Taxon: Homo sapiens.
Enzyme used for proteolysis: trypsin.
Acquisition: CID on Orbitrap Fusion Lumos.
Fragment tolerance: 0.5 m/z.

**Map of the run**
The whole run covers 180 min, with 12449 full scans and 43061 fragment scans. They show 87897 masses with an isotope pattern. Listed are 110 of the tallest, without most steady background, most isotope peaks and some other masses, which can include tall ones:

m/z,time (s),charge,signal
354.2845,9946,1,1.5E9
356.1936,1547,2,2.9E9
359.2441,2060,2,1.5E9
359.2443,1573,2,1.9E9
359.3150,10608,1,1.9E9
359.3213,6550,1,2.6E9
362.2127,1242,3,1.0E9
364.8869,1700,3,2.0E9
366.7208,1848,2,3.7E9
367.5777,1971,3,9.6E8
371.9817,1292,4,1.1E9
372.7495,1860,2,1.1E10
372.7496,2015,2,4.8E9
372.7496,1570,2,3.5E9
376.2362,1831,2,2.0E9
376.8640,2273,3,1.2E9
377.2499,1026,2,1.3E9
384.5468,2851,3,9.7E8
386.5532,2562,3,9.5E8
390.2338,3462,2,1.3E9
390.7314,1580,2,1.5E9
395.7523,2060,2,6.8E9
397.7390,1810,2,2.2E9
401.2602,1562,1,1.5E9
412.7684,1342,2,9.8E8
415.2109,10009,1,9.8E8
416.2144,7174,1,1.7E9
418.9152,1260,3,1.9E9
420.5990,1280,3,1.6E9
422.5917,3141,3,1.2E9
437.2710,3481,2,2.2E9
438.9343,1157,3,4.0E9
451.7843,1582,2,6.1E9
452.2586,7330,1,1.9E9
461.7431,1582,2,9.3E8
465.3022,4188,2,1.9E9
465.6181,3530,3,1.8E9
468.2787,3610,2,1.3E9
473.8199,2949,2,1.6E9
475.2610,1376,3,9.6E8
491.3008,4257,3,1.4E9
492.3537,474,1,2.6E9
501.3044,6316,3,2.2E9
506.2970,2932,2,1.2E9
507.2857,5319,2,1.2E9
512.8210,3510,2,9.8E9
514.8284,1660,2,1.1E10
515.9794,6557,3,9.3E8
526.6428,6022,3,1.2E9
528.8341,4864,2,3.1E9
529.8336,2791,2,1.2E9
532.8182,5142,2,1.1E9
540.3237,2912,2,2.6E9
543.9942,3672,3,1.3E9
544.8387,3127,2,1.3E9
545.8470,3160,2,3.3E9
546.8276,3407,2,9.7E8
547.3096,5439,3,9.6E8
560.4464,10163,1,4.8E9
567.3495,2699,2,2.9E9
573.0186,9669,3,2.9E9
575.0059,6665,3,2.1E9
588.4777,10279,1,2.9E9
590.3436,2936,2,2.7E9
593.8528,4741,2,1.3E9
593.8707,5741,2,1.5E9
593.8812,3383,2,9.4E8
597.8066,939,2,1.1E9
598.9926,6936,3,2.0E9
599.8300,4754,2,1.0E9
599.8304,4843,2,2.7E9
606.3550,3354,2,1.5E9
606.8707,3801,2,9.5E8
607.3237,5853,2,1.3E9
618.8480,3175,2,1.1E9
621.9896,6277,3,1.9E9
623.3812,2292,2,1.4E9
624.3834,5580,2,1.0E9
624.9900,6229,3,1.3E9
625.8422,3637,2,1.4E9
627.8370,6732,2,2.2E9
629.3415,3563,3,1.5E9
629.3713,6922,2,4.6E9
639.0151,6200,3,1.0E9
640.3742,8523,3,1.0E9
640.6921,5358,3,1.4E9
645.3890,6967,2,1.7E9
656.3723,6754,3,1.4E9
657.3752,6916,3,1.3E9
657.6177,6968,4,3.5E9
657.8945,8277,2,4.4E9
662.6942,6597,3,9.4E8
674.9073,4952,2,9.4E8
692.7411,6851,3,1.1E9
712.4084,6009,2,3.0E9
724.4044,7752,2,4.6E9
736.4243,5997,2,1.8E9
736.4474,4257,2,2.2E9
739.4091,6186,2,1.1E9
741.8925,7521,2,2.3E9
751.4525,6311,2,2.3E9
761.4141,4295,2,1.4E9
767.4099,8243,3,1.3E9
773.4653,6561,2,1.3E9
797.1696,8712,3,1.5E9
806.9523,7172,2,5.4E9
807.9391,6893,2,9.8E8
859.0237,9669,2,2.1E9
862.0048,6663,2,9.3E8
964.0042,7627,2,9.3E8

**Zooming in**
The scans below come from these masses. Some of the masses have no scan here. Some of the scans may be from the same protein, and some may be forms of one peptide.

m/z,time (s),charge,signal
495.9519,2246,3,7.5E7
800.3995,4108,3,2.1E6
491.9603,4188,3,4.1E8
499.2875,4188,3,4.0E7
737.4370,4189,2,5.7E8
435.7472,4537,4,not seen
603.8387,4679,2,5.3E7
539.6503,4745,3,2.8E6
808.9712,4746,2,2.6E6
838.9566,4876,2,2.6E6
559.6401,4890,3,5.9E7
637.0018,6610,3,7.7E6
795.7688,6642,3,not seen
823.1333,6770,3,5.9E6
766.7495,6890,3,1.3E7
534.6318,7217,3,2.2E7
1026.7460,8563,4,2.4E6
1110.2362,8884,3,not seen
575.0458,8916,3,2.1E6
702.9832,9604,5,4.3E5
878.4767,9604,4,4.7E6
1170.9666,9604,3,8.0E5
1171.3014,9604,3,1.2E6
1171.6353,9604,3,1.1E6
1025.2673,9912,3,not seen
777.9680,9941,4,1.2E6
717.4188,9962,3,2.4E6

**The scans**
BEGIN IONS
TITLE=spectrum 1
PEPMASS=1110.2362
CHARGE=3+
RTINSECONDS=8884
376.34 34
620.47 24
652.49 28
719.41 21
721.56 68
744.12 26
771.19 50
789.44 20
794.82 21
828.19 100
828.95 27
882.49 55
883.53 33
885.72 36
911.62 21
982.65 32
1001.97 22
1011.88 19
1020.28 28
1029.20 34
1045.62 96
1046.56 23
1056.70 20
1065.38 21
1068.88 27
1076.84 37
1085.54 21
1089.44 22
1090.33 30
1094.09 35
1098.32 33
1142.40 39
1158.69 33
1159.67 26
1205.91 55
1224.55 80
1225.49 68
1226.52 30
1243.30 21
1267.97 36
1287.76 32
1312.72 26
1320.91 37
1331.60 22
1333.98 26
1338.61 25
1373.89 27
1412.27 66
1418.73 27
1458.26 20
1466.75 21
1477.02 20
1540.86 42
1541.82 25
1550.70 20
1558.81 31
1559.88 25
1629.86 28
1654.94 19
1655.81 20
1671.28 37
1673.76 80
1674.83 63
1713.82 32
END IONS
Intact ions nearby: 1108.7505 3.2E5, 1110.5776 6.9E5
Possible identities: {"(+229.16)-MDLTVN(+0.98)GEQLDLDPGQTLIYYVDEK(+229.16)": "tentative, 40%", "(+229.16)-MDLTVNGEQLDLDPGQTLIYYVDEK(+229.16) picked at isotope +1": "doubtful, 20%", "(+229.16)-MDLTVNGEQLDLDPGQ(+0.98)TLIYYVDEK(+229.16)": "doubtful, 10%", "(+229.16)-MDLTVNGEQ(+0.98)LDLDPGQTLIYYVDEK(+229.16)": "doubtful, 5%"}
Protein: Epithelial cell adhesion molecule (EPCAM, P16422), if the peptide is right
Identified fragments (top candidate):
- y1, 376.34
- y3, 620.47
- y4, 719.41
- b5, 789.44
- y12²⁺, 828.19
- y5, 882.49
- y5 M+1, 883.53
- y13²⁺, 885.72
- y6, 1045.62
- y6 M+1, 1046.56
- b19²⁺, 1142.40
- y7, 1158.69
- y7 M+1, 1159.67
- b20²⁺, 1224.55
- b10, 1331.60
- a11 or y23-NH3²⁺, 1418.73
- y11-NH3, 1540.86
- y11-NH3 M+1, 1541.82
- y12, 1654.94
- y12 M+1, 1655.81

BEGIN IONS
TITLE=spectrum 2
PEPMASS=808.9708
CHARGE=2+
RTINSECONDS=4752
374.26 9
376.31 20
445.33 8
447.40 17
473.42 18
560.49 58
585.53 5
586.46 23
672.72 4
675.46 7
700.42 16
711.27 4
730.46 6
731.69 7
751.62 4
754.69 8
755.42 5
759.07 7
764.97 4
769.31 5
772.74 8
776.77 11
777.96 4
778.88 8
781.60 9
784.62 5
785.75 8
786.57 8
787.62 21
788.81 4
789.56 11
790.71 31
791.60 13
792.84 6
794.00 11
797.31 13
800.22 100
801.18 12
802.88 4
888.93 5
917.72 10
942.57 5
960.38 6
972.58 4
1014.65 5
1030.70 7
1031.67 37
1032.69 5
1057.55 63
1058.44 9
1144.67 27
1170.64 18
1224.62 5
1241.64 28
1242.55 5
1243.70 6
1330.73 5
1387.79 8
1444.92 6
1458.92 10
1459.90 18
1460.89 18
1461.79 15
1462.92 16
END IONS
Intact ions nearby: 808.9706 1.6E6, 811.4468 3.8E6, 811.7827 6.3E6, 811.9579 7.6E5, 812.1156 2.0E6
Possible identities: {"(+229.16)-GSVINQNDLAK(+229.16)": "confident, 99%"}
Protein: Zinc finger transcription factor Trps1 (TRPS1, Q9UHF7)
Identified fragments:
- b2, 374.26
- y1, 376.31
- a3, 445.33
- y2, 447.40
- b3, 473.42
- y3, 560.49
- b4, 586.46
- y4, 675.46
- b5, 700.42
- y5, 789.56
- prec-H2O²⁺, 800.22
- y6, 917.72
- b7, 942.57
- y7-NH3, 1014.65
- y7, 1031.67
- y7 M+1, 1032.69
- b8, 1057.55
- b8 M+1, 1058.44
- y8, 1144.67
- b9, 1170.64
- b10-NH3, 1224.62
- b10, 1241.64
- b10 M+1, 1242.55
- y9, 1243.70
- y10, 1330.73

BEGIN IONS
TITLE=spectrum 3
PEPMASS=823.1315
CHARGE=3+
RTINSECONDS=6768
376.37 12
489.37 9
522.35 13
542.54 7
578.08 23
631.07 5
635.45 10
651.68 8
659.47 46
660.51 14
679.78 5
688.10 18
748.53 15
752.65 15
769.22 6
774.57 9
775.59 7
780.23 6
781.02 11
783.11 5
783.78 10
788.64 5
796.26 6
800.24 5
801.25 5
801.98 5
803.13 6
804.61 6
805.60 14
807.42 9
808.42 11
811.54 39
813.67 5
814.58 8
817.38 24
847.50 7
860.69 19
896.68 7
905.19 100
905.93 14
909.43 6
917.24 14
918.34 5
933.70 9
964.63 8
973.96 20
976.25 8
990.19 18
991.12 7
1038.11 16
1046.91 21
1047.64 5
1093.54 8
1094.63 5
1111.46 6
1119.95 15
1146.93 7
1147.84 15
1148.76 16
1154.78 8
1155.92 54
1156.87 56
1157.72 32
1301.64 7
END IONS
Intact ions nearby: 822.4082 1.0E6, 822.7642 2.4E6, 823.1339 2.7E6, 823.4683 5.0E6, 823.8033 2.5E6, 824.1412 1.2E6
Possible identities: {"(+229.16)-YELLSEENK(+229.16)EN(+0.98)GIIK(+229.16)": "confident, 99%"}
Protein: Bromodomain adjacent to zinc finger domain protein 1A (BAZ1A, Q9NRL2)
Identified fragments:
- y1, 376.37
- y2, 489.37
- b2, 522.35
- y7²⁺, 631.07
- b3, 635.45
- y4, 659.47
- y4 M+1, 660.51
- y8²⁺, 688.10
- b4, 748.53
- y9²⁺, 752.65
- y5, 774.57
- b9²⁺, 783.11
- b10²⁺, 847.50
- y11²⁺, 860.69
- b11²⁺, 905.19
- y12²⁺, 917.24
- b12²⁺, 933.70
- b6, 964.63
- y13²⁺, 973.96
- b13²⁺, 990.19
- b14²⁺, 1046.91
- b7, 1093.54
- b7 M+1, 1094.63

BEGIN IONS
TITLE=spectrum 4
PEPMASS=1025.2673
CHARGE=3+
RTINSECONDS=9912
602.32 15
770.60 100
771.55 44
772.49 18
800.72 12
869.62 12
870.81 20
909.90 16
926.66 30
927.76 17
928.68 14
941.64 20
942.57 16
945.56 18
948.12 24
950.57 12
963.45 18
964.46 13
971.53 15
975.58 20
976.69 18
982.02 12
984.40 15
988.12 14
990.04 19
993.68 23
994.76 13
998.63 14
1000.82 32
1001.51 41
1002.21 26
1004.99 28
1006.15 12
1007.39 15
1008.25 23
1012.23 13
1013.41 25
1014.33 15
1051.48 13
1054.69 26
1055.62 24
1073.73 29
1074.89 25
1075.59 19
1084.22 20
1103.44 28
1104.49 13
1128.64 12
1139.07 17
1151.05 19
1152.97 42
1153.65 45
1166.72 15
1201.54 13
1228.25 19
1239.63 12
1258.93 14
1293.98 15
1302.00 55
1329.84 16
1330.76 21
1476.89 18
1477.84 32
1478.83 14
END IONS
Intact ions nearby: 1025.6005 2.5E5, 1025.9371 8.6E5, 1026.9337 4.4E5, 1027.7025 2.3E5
Possible identities: {"(+229.16)-LEAADLVIFQFPLQWFGVPAILK(+229.16)": "confident, 99%"}
Protein: NAD(P)H dehydrogenase [quinone] 1 (NQO1, P15559)
Identified fragments:
- y5, 770.60
- y5 M+1, 771.55
- y6, 869.62
- y7, 926.66
- y7 M+1, 927.76
- b7, 941.64
- b15²⁺, 1001.51
- b8, 1054.69
- y8, 1073.73
- b18²⁺, 1152.97
- y21²⁺, 1302.00
- b10, 1329.84
- b11, 1476.89

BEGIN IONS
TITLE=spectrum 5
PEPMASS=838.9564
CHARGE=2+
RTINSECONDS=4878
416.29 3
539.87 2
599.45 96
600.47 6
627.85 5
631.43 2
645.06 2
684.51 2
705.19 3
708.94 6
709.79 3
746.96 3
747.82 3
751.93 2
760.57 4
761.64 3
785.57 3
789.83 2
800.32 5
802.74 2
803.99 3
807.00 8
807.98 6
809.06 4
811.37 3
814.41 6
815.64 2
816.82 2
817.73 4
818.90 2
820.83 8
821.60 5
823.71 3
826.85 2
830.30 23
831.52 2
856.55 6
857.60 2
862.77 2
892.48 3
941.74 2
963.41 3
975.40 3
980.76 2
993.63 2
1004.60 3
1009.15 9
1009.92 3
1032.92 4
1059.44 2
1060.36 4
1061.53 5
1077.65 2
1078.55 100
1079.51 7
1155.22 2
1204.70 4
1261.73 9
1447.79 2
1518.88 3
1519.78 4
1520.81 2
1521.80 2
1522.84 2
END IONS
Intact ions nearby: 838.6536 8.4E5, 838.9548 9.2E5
Possible identities: {"(+229.16)-WGPNHAADPIITR": "confident, 99%"}
Protein: ADP-ribose pyrophosphatase, mitochondrial (NUDT9, Q9BW91)
Identified fragments:
- b1, 416.29
- y5, 599.45
- y5 M+1, 600.47
- b4, 684.51
- y7, 785.57
- prec-H2O²⁺, 830.30
- y8, 856.55
- y8 M+1, 857.60
- b6, 892.48
- b7, 963.41
- y9, 993.63
- b8-NH3, 1061.53
- b8, 1078.55
- b8 M+1, 1079.51
- y11, 1204.70
- y12, 1261.73

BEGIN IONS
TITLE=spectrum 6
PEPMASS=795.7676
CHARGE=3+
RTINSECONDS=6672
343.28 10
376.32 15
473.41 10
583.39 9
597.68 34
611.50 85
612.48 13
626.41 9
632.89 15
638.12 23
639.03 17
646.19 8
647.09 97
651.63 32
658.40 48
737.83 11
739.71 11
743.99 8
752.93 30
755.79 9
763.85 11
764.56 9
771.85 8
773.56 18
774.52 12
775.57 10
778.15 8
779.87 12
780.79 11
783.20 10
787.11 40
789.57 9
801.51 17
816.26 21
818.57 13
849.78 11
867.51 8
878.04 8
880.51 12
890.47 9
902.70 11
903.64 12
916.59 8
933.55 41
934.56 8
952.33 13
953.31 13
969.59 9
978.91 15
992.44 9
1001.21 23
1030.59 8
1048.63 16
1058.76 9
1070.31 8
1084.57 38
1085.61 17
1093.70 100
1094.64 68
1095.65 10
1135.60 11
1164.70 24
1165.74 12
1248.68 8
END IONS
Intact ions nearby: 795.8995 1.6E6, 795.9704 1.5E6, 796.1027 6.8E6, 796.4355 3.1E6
Possible identities: {"(+229.16)-NLALC(+57.02)PAN(+0.98)HAPLQEAAVIPR": "leaning, 80%"}
Protein: Junction plakoglobin (JUP, P14923), if the peptide is right
Identified fragments:
- b9²⁺, 611.50
- y6, 626.41
- b10²⁺, 647.09
- y12²⁺, 651.63
- b5, 801.51
- b13²⁺, 816.26
- b14²⁺ or b6-H2O, 880.51
- b7, 969.59
- b17²⁺, 1001.21
- b18-H2O²⁺, 1048.63
- b8, 1084.57
- b8 M+1, 1085.61
- y10, 1093.70
- y10 M+1, 1094.64
- y11, 1164.70
- y11 M+1, 1165.74

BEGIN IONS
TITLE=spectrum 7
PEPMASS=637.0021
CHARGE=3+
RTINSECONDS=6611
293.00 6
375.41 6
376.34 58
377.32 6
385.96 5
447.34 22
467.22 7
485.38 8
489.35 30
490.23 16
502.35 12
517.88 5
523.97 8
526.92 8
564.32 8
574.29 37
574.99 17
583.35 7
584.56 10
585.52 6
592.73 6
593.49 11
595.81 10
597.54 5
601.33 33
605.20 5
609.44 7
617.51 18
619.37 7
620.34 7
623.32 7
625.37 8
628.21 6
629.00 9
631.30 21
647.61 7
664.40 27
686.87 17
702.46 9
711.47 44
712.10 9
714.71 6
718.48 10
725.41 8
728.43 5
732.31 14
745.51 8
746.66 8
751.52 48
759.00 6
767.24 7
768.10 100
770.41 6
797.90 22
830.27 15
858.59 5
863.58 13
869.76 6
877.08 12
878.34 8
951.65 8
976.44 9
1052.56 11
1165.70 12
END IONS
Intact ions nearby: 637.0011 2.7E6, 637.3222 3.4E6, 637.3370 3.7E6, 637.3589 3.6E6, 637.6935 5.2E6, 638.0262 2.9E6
Possible identities: {"(+229.16)-FEPMELYGEHAK(+229.16)": "confident, 99%"}
Protein: Zinc finger protein 865 (ZNF865, P0CJ78)
Identified fragments:
- y3²⁺, 293.00
- y1, 376.34
- y5²⁺, 385.96
- y2, 447.34
- y7²⁺, 523.97
- y3, 584.56
- prec-H2O³⁺, 631.30
- y10²⁺, 702.46
- b10²⁺, 732.31
- y5, 770.41
- b5, 863.58
- b6, 976.44

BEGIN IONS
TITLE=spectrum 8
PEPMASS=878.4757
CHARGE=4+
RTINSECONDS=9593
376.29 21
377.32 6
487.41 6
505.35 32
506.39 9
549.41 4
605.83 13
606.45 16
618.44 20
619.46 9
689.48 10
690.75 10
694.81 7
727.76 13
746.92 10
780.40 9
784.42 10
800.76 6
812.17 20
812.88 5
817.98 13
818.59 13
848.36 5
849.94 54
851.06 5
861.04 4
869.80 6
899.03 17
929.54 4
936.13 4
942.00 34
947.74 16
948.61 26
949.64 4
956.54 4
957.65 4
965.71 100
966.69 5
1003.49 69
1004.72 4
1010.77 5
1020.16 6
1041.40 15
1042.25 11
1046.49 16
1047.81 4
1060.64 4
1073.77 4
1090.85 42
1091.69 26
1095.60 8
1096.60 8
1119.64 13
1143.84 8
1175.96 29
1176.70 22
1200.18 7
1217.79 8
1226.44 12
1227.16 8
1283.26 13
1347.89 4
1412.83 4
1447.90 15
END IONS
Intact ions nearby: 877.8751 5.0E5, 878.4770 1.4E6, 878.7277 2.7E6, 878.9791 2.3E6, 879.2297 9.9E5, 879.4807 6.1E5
Possible identities: {"(+229.16)-YK(+229.16)EFAIPEEEAEWVGLTLEEAIEK(+229.16)": "confident, 99%"}
Protein: Large ribosomal subunit protein bL28m (MRPL28, Q13084)
Identified fragments:
- y1, 376.29
- y1 M+1, 377.32
- y2-H2O, 487.41
- y2, 505.35
- y2 M+1, 506.39
- b5²⁺, 549.41
- b6²⁺, 605.83
- y3, 618.44
- y3 M+1, 619.46
- y4, 689.48
- y5, 818.59
- y6-H2O, 929.54
- y6 or b12²⁺, 947.74
- b13²⁺, 1041.40
- y7, 1060.64
- b14²⁺, 1090.85
- b16²⁺, 1175.96
- b17²⁺, 1226.44
- y11-H2O, 1412.83

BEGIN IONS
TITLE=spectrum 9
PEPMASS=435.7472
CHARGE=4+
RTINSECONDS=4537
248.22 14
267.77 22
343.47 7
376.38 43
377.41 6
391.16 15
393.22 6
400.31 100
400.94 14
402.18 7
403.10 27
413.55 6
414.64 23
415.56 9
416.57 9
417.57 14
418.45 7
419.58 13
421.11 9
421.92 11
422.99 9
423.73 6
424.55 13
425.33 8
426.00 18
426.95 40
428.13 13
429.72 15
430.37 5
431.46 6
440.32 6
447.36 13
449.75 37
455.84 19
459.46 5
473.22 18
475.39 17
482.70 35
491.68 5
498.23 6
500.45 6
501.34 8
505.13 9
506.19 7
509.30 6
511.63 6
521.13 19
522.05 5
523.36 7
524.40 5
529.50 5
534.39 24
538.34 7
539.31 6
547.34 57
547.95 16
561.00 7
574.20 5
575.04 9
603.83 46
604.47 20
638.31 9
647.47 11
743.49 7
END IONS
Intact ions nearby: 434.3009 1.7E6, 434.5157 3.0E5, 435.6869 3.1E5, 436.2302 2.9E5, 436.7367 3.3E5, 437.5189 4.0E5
Possible identities: {"(+229.16)-RDAFTDSAISAK(+229.16)": "confident, 98%"}
Protein: Ataxin-2 (ATXN2, Q99700)
Identified fragments:
- y1, 376.38
- y1 M+1, 377.41
- y2-NH3, 430.37
- y2, 447.36
- b2, 501.34
- y3, 534.39
- b8²⁺, 547.34
- b9²⁺, 603.83
- y4 or b10²⁺, 647.47

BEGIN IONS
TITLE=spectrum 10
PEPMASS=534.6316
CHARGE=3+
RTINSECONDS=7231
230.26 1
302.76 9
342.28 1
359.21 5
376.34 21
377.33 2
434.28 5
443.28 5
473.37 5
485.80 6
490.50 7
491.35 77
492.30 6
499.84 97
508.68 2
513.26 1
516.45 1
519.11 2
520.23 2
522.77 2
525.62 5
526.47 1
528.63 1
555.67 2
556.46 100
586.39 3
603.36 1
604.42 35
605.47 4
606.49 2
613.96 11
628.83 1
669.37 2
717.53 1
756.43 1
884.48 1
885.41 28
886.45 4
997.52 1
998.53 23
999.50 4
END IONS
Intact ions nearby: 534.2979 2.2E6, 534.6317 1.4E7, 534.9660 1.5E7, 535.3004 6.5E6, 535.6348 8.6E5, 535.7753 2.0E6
Possible identities: {"(+229.16)-EFYSEILDK(+229.16)": "confident, 99%"}
Protein: Large ribosomal subunit protein bL28m (MRPL28, Q13084)
Identified fragments:
- y3²⁺, 302.76
- y1, 376.34
- y1 M+1, 377.33
- b5-H2O²⁺, 434.28
- b5²⁺, 443.28
- y2-H2O, 473.37
- y2, 491.35
- y2 M+1, 492.30
- b6²⁺, 499.84
- b7²⁺, 556.46
- y3-H2O, 586.39
- y3, 604.42
- y3 M+1, 605.47
- b8²⁺, 613.96
- b3, 669.37
- y4, 717.53
- b4, 756.43
- b5, 885.41
- b5 M+1, 886.45
- b6, 998.53
- b6 M+1, 999.50

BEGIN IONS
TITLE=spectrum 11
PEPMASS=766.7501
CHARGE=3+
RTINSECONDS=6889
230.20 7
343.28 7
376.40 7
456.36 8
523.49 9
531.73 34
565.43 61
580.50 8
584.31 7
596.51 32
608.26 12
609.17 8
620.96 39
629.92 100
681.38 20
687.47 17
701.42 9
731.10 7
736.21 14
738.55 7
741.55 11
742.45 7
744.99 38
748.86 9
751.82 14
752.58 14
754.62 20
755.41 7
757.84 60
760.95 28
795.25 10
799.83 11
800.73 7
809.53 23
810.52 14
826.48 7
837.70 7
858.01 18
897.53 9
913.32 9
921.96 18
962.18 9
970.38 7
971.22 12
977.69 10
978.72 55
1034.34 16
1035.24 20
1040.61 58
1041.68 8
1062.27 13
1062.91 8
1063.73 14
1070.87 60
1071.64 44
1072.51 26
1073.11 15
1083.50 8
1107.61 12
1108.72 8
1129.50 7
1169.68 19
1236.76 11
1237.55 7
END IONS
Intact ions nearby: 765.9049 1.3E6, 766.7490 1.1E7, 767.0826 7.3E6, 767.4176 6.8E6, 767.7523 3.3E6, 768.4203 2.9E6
Possible identities: not identified

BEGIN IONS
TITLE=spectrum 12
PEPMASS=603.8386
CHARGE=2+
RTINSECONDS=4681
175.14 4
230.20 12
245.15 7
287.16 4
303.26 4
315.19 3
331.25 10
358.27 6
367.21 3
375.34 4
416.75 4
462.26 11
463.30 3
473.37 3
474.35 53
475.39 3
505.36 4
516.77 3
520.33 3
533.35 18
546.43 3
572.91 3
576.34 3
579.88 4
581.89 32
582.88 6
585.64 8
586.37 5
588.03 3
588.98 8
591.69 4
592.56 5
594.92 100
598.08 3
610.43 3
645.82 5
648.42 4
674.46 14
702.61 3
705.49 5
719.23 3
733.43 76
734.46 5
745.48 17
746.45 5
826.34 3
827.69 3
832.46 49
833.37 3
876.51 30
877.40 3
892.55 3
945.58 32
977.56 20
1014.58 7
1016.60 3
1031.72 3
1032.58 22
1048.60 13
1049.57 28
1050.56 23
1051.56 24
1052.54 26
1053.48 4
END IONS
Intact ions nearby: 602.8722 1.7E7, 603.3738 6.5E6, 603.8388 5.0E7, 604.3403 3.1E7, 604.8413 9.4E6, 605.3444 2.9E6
Possible identities: {"(+229.16)-TMAAEVLSR": "confident, 99%"}
Protein: BOS complex subunit NCLN (NCLN, Q969V3)
Identified fragments:
- y1, 175.14
- y2-NH3, 245.15
- a1, 303.26
- b1, 331.25
- y3-NH3, 358.27
- y3, 375.34
- b2, 462.26
- b2 M+1, 463.30
- y4, 474.35
- y4 M+1, 475.39
- a3, 505.36
- b3, 533.35
- a4, 576.34
- prec-H2O²⁺, 594.92
- y6, 674.46
- b5, 733.43
- b5 M+1, 734.46
- y7, 745.48
- y7 M+1, 746.45
- b6, 832.46
- b6 M+1, 833.37
- y8, 876.51
- y8 M+1, 877.40
- b7, 945.58
- b8-H2O, 1014.58
- b8, 1032.58

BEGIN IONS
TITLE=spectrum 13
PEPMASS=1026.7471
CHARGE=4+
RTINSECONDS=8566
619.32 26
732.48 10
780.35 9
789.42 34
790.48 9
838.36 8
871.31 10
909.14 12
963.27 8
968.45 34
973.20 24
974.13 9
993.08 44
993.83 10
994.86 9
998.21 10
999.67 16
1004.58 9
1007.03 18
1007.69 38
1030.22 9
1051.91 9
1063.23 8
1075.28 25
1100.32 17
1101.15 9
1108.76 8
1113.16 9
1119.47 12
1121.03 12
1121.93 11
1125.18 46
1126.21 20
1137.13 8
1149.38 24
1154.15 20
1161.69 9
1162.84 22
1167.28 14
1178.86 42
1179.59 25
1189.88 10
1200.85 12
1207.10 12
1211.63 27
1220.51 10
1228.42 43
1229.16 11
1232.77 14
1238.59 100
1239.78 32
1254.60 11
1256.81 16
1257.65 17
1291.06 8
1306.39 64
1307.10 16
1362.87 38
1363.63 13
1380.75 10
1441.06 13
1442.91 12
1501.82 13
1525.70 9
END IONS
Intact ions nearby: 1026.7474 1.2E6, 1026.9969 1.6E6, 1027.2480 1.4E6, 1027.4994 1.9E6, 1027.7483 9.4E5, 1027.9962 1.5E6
Possible identities: {"(+42.01)-M(+15.99)EATLEQHLEDTMK(+229.16)NPSIVGVLC(+57.02)TDSQGLNLGC(+57.02)R": "tentative, 60%", "(+42.01)-MEATLEQHLEDTM(+15.99)K(+229.16)NPSIVGVLC(+57.02)TDSQGLNLGC(+57.02)R": "tentative, 40%"}
Too few site-determining ions to place the modification firmly.
Protein: Ragulator complex protein LAMTOR5 (LAMTOR5, O43504)
Identified fragments (top candidate):
- y5, 619.32
- y6, 732.48
- y7, 789.42
- y7 M+1, 790.48
- b20³⁺, 838.36
- b14²⁺, 973.20
- y9, 1004.58
- b17-H2O²⁺, 1113.16
- y10, 1119.47
- b28³⁺, 1125.18
- b29³⁺, 1162.84
- b18²⁺, 1178.86
- b30³⁺, 1200.85
- y11, 1220.51
- b19²⁺, 1228.42
- b31³⁺, 1238.59
- b20²⁺, 1256.81
- b21²⁺, 1306.39
- b22²⁺, 1362.87
- y12, 1380.75
- b23²⁺, 1442.91

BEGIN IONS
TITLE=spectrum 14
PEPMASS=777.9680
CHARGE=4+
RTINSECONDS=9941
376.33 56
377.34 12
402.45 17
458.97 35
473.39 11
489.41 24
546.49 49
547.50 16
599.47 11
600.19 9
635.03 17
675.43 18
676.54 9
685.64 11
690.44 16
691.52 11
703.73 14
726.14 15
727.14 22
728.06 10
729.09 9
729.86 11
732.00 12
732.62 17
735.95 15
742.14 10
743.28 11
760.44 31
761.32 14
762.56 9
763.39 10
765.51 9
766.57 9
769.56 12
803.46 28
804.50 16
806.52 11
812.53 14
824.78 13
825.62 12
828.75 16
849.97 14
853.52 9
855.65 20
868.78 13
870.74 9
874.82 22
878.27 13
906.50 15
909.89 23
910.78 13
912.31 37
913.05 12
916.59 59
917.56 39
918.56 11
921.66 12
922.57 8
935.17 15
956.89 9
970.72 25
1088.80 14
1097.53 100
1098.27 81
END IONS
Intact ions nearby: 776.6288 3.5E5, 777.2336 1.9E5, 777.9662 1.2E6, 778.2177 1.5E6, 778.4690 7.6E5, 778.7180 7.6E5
Possible identities: {"(+229.16)-SMAGNIIPAIATTNAVIAGLIVLEGLK(+229.16)": "fairly confident, 90%"}
Protein: SUMO-activating enzyme subunit 2 (UBA2, Q9UBT2)
Identified fragments:
- y1, 376.33
- y1 M+1, 377.34
- b7²⁺, 458.97
- y2, 489.41
- y3, 546.49
- y3 M+1, 547.50
- y4, 675.43
- y4 M+1, 676.54
- b5, 690.44
- b13²⁺, 735.95
- b6, 803.46
- b6 M+1, 804.50
- b15²⁺, 828.75
- y15²⁺, 870.74
- b16²⁺, 878.27
- b7, 916.59
- b7 M+1, 917.56
- y17²⁺, 956.89
- y20²⁺, 1097.53

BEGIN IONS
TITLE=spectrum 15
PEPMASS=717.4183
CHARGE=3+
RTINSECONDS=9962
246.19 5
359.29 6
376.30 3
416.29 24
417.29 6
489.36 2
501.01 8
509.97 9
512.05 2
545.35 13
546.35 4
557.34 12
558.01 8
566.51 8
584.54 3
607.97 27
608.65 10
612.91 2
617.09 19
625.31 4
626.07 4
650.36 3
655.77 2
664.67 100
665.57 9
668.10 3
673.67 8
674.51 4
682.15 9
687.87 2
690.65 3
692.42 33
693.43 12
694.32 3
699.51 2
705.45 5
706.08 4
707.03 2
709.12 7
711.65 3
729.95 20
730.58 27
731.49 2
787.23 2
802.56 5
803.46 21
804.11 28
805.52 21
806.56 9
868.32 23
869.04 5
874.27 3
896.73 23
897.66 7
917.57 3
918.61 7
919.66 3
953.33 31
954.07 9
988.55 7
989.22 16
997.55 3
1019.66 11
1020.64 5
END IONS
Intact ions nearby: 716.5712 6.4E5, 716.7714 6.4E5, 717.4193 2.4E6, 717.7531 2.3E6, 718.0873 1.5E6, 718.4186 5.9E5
Possible identities: {"(+229.16)-AAVIFADTLTLLFEGIAR": "confident, 99%"}
Protein: Conserved oligomeric Golgi complex subunit 4 (COG4, Q9H9E3)
Identified fragments:
- y2, 246.19
- y3, 359.29
- y4, 416.29
- y4 M+1, 417.29
- y5, 545.35
- y5 M+1, 546.35
- b9-H2O²⁺, 557.34
- b4, 584.54
- b10-H2O²⁺, 607.97
- b10²⁺, 617.09
- b11-H2O²⁺, 664.67
- y6, 692.42
- y6 M+1, 693.43
- b12²⁺, 729.95
- b6, 802.56
- b13²⁺, 803.46
- y7, 805.52
- y7 M+1, 806.56
- b14²⁺, 868.32
- b15²⁺, 896.73
- b7, 917.57
- y8, 918.61
- y8 M+1, 919.66
- b16²⁺, 953.33
- y9, 1019.66
- y9 M+1, 1020.64

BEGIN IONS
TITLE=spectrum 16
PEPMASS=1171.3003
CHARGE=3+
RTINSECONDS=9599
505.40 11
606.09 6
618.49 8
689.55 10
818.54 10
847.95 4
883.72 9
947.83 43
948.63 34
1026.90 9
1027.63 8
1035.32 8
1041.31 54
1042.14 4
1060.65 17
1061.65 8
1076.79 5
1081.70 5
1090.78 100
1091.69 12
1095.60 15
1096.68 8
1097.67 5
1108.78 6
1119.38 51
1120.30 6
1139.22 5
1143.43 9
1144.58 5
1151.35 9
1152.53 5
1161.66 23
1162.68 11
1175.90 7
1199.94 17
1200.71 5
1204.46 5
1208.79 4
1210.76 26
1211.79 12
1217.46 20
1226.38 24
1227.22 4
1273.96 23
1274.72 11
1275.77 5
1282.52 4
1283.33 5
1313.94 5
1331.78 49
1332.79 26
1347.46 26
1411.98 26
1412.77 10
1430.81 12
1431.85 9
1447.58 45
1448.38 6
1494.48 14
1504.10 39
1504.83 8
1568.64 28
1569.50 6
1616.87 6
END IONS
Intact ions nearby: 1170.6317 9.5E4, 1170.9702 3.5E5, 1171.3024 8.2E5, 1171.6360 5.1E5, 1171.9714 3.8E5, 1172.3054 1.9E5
Possible identities: {"(+229.16)-YK(+229.16)EFAIPEEEAEWVGLTLEEAIEK(+229.16) picked at isotope +1": "confident, 99%"}
Protein: Large ribosomal subunit protein bL28m (MRPL28, Q13084)
Identified fragments:
- y2, 505.40
- b6²⁺, 606.09
- y3, 618.49
- y4, 689.55
- y5, 818.54
- b10²⁺, 847.95
- b11²⁺, 883.72
- b12²⁺, 947.83
- b13²⁺, 1041.31
- y7, 1060.65
- y7 M+1, 1061.65
- b14-H2O²⁺, 1081.70
- b14²⁺, 1090.78
- b15²⁺, 1119.38
- y18²⁺, 1151.35
- y8, 1161.66
- y8 M+1, 1162.68
- b16²⁺, 1175.90
- b6, 1210.76
- b6 M+1, 1211.79
- b17²⁺, 1226.38
- b18-H2O²⁺, 1273.96
- y10, 1331.78
- y10 M+1, 1332.79
- b19²⁺, 1347.46
- b20²⁺, 1411.98
- y11, 1430.81
- y11 M+1, 1431.85
- b21²⁺, 1447.58
- b22²⁺, 1504.10
- b23²⁺, 1568.64
- y12, 1616.87

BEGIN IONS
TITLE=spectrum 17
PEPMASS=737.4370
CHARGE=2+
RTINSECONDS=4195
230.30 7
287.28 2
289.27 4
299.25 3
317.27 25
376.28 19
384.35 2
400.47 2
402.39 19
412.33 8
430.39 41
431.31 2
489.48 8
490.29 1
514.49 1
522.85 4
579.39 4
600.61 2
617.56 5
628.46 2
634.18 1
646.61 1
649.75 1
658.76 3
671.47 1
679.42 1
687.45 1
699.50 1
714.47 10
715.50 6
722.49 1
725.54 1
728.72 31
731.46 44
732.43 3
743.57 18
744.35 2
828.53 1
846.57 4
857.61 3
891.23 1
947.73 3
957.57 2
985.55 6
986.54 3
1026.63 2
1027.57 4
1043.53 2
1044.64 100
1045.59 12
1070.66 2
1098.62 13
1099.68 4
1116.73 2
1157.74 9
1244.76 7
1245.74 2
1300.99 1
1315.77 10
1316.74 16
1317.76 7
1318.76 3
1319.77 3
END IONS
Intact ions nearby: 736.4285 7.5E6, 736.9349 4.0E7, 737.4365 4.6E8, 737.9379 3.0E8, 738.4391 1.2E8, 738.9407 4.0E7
Possible identities: {"(+229.16)-SIPTDNQIK(+229.16)": "confident, 99%"}
Protein: NAD(P)H dehydrogenase [quinone] 1 (NQO1, P15559)
Identified fragments:
- a1, 289.27
- b1, 317.27
- y1, 376.28
- a2, 402.39
- b2-H2O, 412.33
- b2, 430.39
- b2 M+1, 431.31
- y2, 489.48
- y2 M+1, 490.29
- y7²⁺, 522.85
- y8²⁺, 579.39
- y3, 617.56
- b4, 628.46
- y4-NH3, 714.47
- prec-H2O²⁺, 728.72
- y4, 731.46
- y4 M+1, 732.43
- b5, 743.57
- y5, 846.57
- b6, 857.61
- y6, 947.73
- a7, 957.57
- b7, 985.55
- b7 M+1, 986.54
- y7-H2O, 1026.63
- y7-NH3, 1027.57
- y7, 1044.64
- y7 M+1, 1045.59
- b8, 1098.62
- b8 M+1, 1099.68
- y8, 1157.74

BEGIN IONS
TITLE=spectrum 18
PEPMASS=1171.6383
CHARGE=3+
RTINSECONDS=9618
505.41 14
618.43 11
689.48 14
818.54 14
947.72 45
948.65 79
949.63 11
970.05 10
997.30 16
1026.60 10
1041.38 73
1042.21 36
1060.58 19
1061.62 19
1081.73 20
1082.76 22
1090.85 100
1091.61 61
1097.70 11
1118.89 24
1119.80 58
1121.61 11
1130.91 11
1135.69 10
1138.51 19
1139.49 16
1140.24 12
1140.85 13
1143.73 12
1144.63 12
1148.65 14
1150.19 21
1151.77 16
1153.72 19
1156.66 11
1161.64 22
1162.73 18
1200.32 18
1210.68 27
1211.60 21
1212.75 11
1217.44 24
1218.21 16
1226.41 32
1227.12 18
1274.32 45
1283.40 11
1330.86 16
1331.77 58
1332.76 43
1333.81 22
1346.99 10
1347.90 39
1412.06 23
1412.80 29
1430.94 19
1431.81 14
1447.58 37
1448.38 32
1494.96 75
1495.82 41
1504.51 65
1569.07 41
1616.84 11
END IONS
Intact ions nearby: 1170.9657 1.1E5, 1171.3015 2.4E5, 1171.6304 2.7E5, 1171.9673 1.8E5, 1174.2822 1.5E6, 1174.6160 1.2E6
Possible identities: {"(+229.16)-YK(+229.16)EFAIPEEEAEWVGLTLEEAIEK(+229.16) picked at isotope +2": "confident, 99%"}
Protein: Large ribosomal subunit protein bL28m (MRPL28, Q13084)
Identified fragments:
- y2, 505.41
- y3, 618.43
- y4, 689.48
- y5, 818.54
- b12²⁺ or y6, 947.72
- b4, 1026.60
- b13²⁺, 1041.38
- y7, 1060.58
- b14-H2O²⁺, 1081.73
- b14²⁺, 1090.85
- b5, 1097.70
- y8-H2O, 1143.73
- y8, 1161.64
- y8 M+1, 1162.73
- b6, 1210.68
- b6 M+1, 1211.60
- b17²⁺, 1226.41
- y10, 1331.77
- y10 M+1, 1332.76
- b20²⁺, 1412.06
- y11-H2O, 1412.80
- y11, 1430.94
- y11 M+1, 1431.81
- b21²⁺, 1447.58
- b22-H2O²⁺, 1494.96
- y12, 1616.84

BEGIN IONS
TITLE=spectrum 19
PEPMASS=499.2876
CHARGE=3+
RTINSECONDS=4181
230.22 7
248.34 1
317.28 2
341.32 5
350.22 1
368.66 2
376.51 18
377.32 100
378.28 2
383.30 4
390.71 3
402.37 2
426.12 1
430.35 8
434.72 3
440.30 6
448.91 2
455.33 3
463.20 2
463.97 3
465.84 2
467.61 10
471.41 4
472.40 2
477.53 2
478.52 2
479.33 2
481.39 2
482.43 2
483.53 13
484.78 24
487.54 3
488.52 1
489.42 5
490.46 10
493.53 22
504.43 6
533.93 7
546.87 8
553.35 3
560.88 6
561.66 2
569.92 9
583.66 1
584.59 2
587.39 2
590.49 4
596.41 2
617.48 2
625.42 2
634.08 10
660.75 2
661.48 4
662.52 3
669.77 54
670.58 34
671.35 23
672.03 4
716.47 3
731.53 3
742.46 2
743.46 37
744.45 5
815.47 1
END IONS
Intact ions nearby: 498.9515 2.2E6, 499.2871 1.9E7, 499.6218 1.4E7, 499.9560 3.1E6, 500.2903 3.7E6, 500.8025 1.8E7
Possible identities: {"(+229.16)-SIPTDNQIK(+229.16), carrying a sodium ion in place of a proton (+21.982 Da) at an undetermined site": "tentative, 40%"}
Protein: NAD(P)H dehydrogenase [quinone] 1 (NQO1, P15559), if the peptide is right
Identified fragments:
- b1, 317.28
- y1, 376.51
- b2, 430.35
- y2-H2O, 471.41
- y2-H2O M+1, 472.40
- y2, 489.42
- prec-H2O³⁺, 493.53
- y7²⁺, 533.93
- y8²⁺, 590.49
- y3, 617.48
- y4, 731.53

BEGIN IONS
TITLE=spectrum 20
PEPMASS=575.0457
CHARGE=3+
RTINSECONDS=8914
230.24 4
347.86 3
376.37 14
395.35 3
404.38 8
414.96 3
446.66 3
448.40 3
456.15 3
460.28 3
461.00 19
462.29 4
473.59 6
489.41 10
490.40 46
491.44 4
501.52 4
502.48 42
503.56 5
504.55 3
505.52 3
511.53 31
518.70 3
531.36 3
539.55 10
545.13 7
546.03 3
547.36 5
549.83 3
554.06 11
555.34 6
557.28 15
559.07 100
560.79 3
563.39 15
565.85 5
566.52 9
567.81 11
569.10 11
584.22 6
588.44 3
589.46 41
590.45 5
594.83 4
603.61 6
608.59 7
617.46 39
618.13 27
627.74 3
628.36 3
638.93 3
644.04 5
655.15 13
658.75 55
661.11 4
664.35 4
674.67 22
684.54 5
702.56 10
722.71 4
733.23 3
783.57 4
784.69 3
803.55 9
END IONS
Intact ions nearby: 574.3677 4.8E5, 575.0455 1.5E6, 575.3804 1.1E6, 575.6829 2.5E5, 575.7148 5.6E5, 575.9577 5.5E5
Possible identities: {"(+229.16)-ILHTLLTLVNK(+229.16)": "confident, 99%"}
Protein: Neurofibromin (NF1, P21359)
Identified fragments:
- y1, 376.37
- b5²⁺, 404.38
- b6²⁺, 461.00
- y2, 490.40
- y2 M+1, 491.44
- b7-H2O²⁺, 502.48
- b7²⁺, 511.53
- b8-H2O²⁺, 559.07
- b8²⁺, 567.81
- prec-H2O³⁺, 569.10
- y3, 589.46
- y3 M+1, 590.45
- b9²⁺, 617.46
- b10²⁺, 674.67
- y4-H2O, 684.54
- y4, 702.56
- y5, 803.55

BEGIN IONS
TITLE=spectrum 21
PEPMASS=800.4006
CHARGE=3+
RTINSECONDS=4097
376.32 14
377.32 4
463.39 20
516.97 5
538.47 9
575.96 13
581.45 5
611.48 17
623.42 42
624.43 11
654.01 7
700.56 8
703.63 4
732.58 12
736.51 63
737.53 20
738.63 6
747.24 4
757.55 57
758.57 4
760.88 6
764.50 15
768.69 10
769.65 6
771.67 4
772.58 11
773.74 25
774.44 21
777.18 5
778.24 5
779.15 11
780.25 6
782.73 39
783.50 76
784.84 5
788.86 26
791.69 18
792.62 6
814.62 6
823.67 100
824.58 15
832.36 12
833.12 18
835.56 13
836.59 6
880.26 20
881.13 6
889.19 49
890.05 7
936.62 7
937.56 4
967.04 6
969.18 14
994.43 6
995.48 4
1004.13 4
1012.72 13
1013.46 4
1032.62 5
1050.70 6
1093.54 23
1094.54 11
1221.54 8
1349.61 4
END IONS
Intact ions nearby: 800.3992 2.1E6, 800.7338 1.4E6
Possible identities: {"(+229.16)-QC(+57.02)QC(+57.02)TSVGAQNTVIC(+57.02)SK(+229.16)": "confident, 99%"}
Protein: Epithelial cell adhesion molecule (EPCAM, P16422)
Identified fragments:
- y1, 376.32
- y1 M+1, 377.32
- y2, 463.39
- b8²⁺, 575.96
- b9²⁺, 611.48
- y3, 623.42
- y3 M+1, 624.43
- y10²⁺, 654.01
- y11²⁺, 703.63
- b11²⁺, 732.58
- y4, 736.51
- y4 M+1, 737.53
- y12²⁺, 747.24
- b12²⁺, 782.73
- b13-H2O²⁺, 823.67
- b13²⁺, 832.36
- y5, 835.56
- y5 M+1, 836.59
- b14-H2O²⁺, 880.26
- b14²⁺, 889.19
- y6, 936.62
- y6 M+1, 937.56
- b15²⁺, 969.18
- b6, 994.43
- b6 M+1, 995.48
- b16²⁺ or y16-H2O²⁺, 1012.72
- y7-H2O, 1032.62
- y7, 1050.70
- b7, 1093.54
- b7 M+1, 1094.54
- b9, 1221.54
- b10, 1349.61

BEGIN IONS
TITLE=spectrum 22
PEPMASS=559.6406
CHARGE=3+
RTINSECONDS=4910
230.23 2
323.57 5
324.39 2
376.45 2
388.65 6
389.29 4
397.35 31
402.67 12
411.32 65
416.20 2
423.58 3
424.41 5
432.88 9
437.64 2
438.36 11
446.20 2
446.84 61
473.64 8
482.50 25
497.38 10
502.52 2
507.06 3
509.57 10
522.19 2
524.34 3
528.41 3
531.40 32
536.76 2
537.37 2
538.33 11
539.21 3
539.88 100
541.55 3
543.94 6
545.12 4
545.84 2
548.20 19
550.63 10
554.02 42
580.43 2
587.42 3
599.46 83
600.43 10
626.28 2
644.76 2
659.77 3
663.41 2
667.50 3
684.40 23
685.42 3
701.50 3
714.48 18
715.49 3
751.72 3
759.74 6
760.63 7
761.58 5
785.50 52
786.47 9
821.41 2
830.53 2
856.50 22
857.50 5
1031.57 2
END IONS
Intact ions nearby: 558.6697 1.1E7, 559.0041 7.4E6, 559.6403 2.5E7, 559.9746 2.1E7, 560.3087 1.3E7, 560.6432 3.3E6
The same neutral mass as scan 5, at another charge. Shared peaks include scan 5's b4, y5, y7 and y8.
Possible identities: {"(+229.16)-WGPNHAADPIITR": "confident, 99%"}
Protein: ADP-ribose pyrophosphatase, mitochondrial (NUDT9, Q9BW91)
Identified fragments:
- y3, 389.29
- b5²⁺, 411.32
- b6²⁺, 446.84
- b7²⁺, 482.50
- y9²⁺, 497.38
- y4, 502.52
- b8²⁺, 539.88
- prec-H2O³⁺, 554.02
- y5, 599.46
- y5 M+1, 600.43
- b4, 684.40
- b4 M+1, 685.42
- b11²⁺, 701.50
- y6, 714.48
- y6 M+1, 715.49
- y7, 785.50
- y7 M+1, 786.47
- y8, 856.50
- y8 M+1, 857.50

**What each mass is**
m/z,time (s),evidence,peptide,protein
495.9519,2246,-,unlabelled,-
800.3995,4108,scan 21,(+229.16)-QC(+57.02)QC(+57.02)TSVGAQNTVIC(+57.02)SK(+229.16),EPCAM
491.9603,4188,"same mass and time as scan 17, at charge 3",(+229.16)-SIPTDNQIK(+229.16),NQO1
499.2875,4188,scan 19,(+229.16)-SIPTDNQIK(+229.16) with a sodium ion in place of a proton (+21.982 Da); the site is not settled (only a guess),"NQO1, if the peptide is right"
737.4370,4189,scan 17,(+229.16)-SIPTDNQIK(+229.16),NQO1
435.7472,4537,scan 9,(+229.16)-RDAFTDSAISAK(+229.16),ATXN2
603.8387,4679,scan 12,(+229.16)-TMAAEVLSR,NCLN
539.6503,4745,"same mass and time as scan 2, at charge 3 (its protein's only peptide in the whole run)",(+229.16)-GSVINQNDLAK(+229.16),TRPS1 (rests on one peptide)
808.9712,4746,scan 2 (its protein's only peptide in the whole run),(+229.16)-GSVINQNDLAK(+229.16),TRPS1 (rests on one peptide)
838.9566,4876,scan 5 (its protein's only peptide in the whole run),(+229.16)-WGPNHAADPIITR,NUDT9 (rests on one peptide)
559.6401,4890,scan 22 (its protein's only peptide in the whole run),(+229.16)-WGPNHAADPIITR,NUDT9 (rests on one peptide)
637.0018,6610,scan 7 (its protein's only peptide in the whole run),(+229.16)-FEPMELYGEHAK(+229.16),ZNF865 (rests on one peptide)
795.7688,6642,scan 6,(+229.16)-NLALC(+57.02)PAN(+0.98)HAPLQEAAVIPR (uncertain),"JUP, if the peptide is right"
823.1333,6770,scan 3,(+229.16)-YELLSEENK(+229.16)EN(+0.98)GIIK(+229.16),BAZ1A
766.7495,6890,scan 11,unlabelled,-
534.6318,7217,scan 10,(+229.16)-EFYSEILDK(+229.16),MRPL28
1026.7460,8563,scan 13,(+42.01)-M(+15.99)EATLEQHLEDTMK(+229.16)NPSIVGVLC(+57.02)TDSQGLNLGC(+57.02)R (site uncertain),LAMTOR5
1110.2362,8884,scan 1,(+229.16)-MDLTVN(+0.98)GEQLDLDPGQTLIYYVDEK(+229.16) (only a guess),"EPCAM, if the peptide is right"
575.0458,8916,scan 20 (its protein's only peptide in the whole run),(+229.16)-ILHTLLTLVNK(+229.16),NF1 (rests on one peptide)
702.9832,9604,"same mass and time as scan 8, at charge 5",(+229.16)-YK(+229.16)EFAIPEEEAEWVGLTLEEAIEK(+229.16),MRPL28
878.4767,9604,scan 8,(+229.16)-YK(+229.16)EFAIPEEEAEWVGLTLEEAIEK(+229.16),MRPL28
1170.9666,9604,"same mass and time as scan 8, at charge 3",(+229.16)-YK(+229.16)EFAIPEEEAEWVGLTLEEAIEK(+229.16),MRPL28
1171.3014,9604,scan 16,(+229.16)-YK(+229.16)EFAIPEEEAEWVGLTLEEAIEK(+229.16) picked at isotope +1,MRPL28
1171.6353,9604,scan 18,(+229.16)-YK(+229.16)EFAIPEEEAEWVGLTLEEAIEK(+229.16) picked at isotope +2,MRPL28
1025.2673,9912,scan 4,(+229.16)-LEAADLVIFQFPLQWFGVPAILK(+229.16),NQO1
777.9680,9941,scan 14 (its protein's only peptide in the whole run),(+229.16)-SMAGNIIPAIATTNAVIAGLIVLEGLK(+229.16),UBA2 (rests on one peptide)
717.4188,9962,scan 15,(+229.16)-AAVIFADTLTLLFEGIAR,COG4

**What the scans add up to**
- Scans 4 and 17: 2 peptides of NAD(P)H dehydrogenase [quinone] 1 (NQO1, P15559). These scans cover residues 92-114 and 263-271 of its 274 residues. Scan 19 may belong here too.
- Scans 8, 10, 16 and 18: 2 peptides of Large ribosomal subunit protein bL28m (MRPL28, Q13084). These scans cover residues 113-121 and 191-214 of its 256 residues.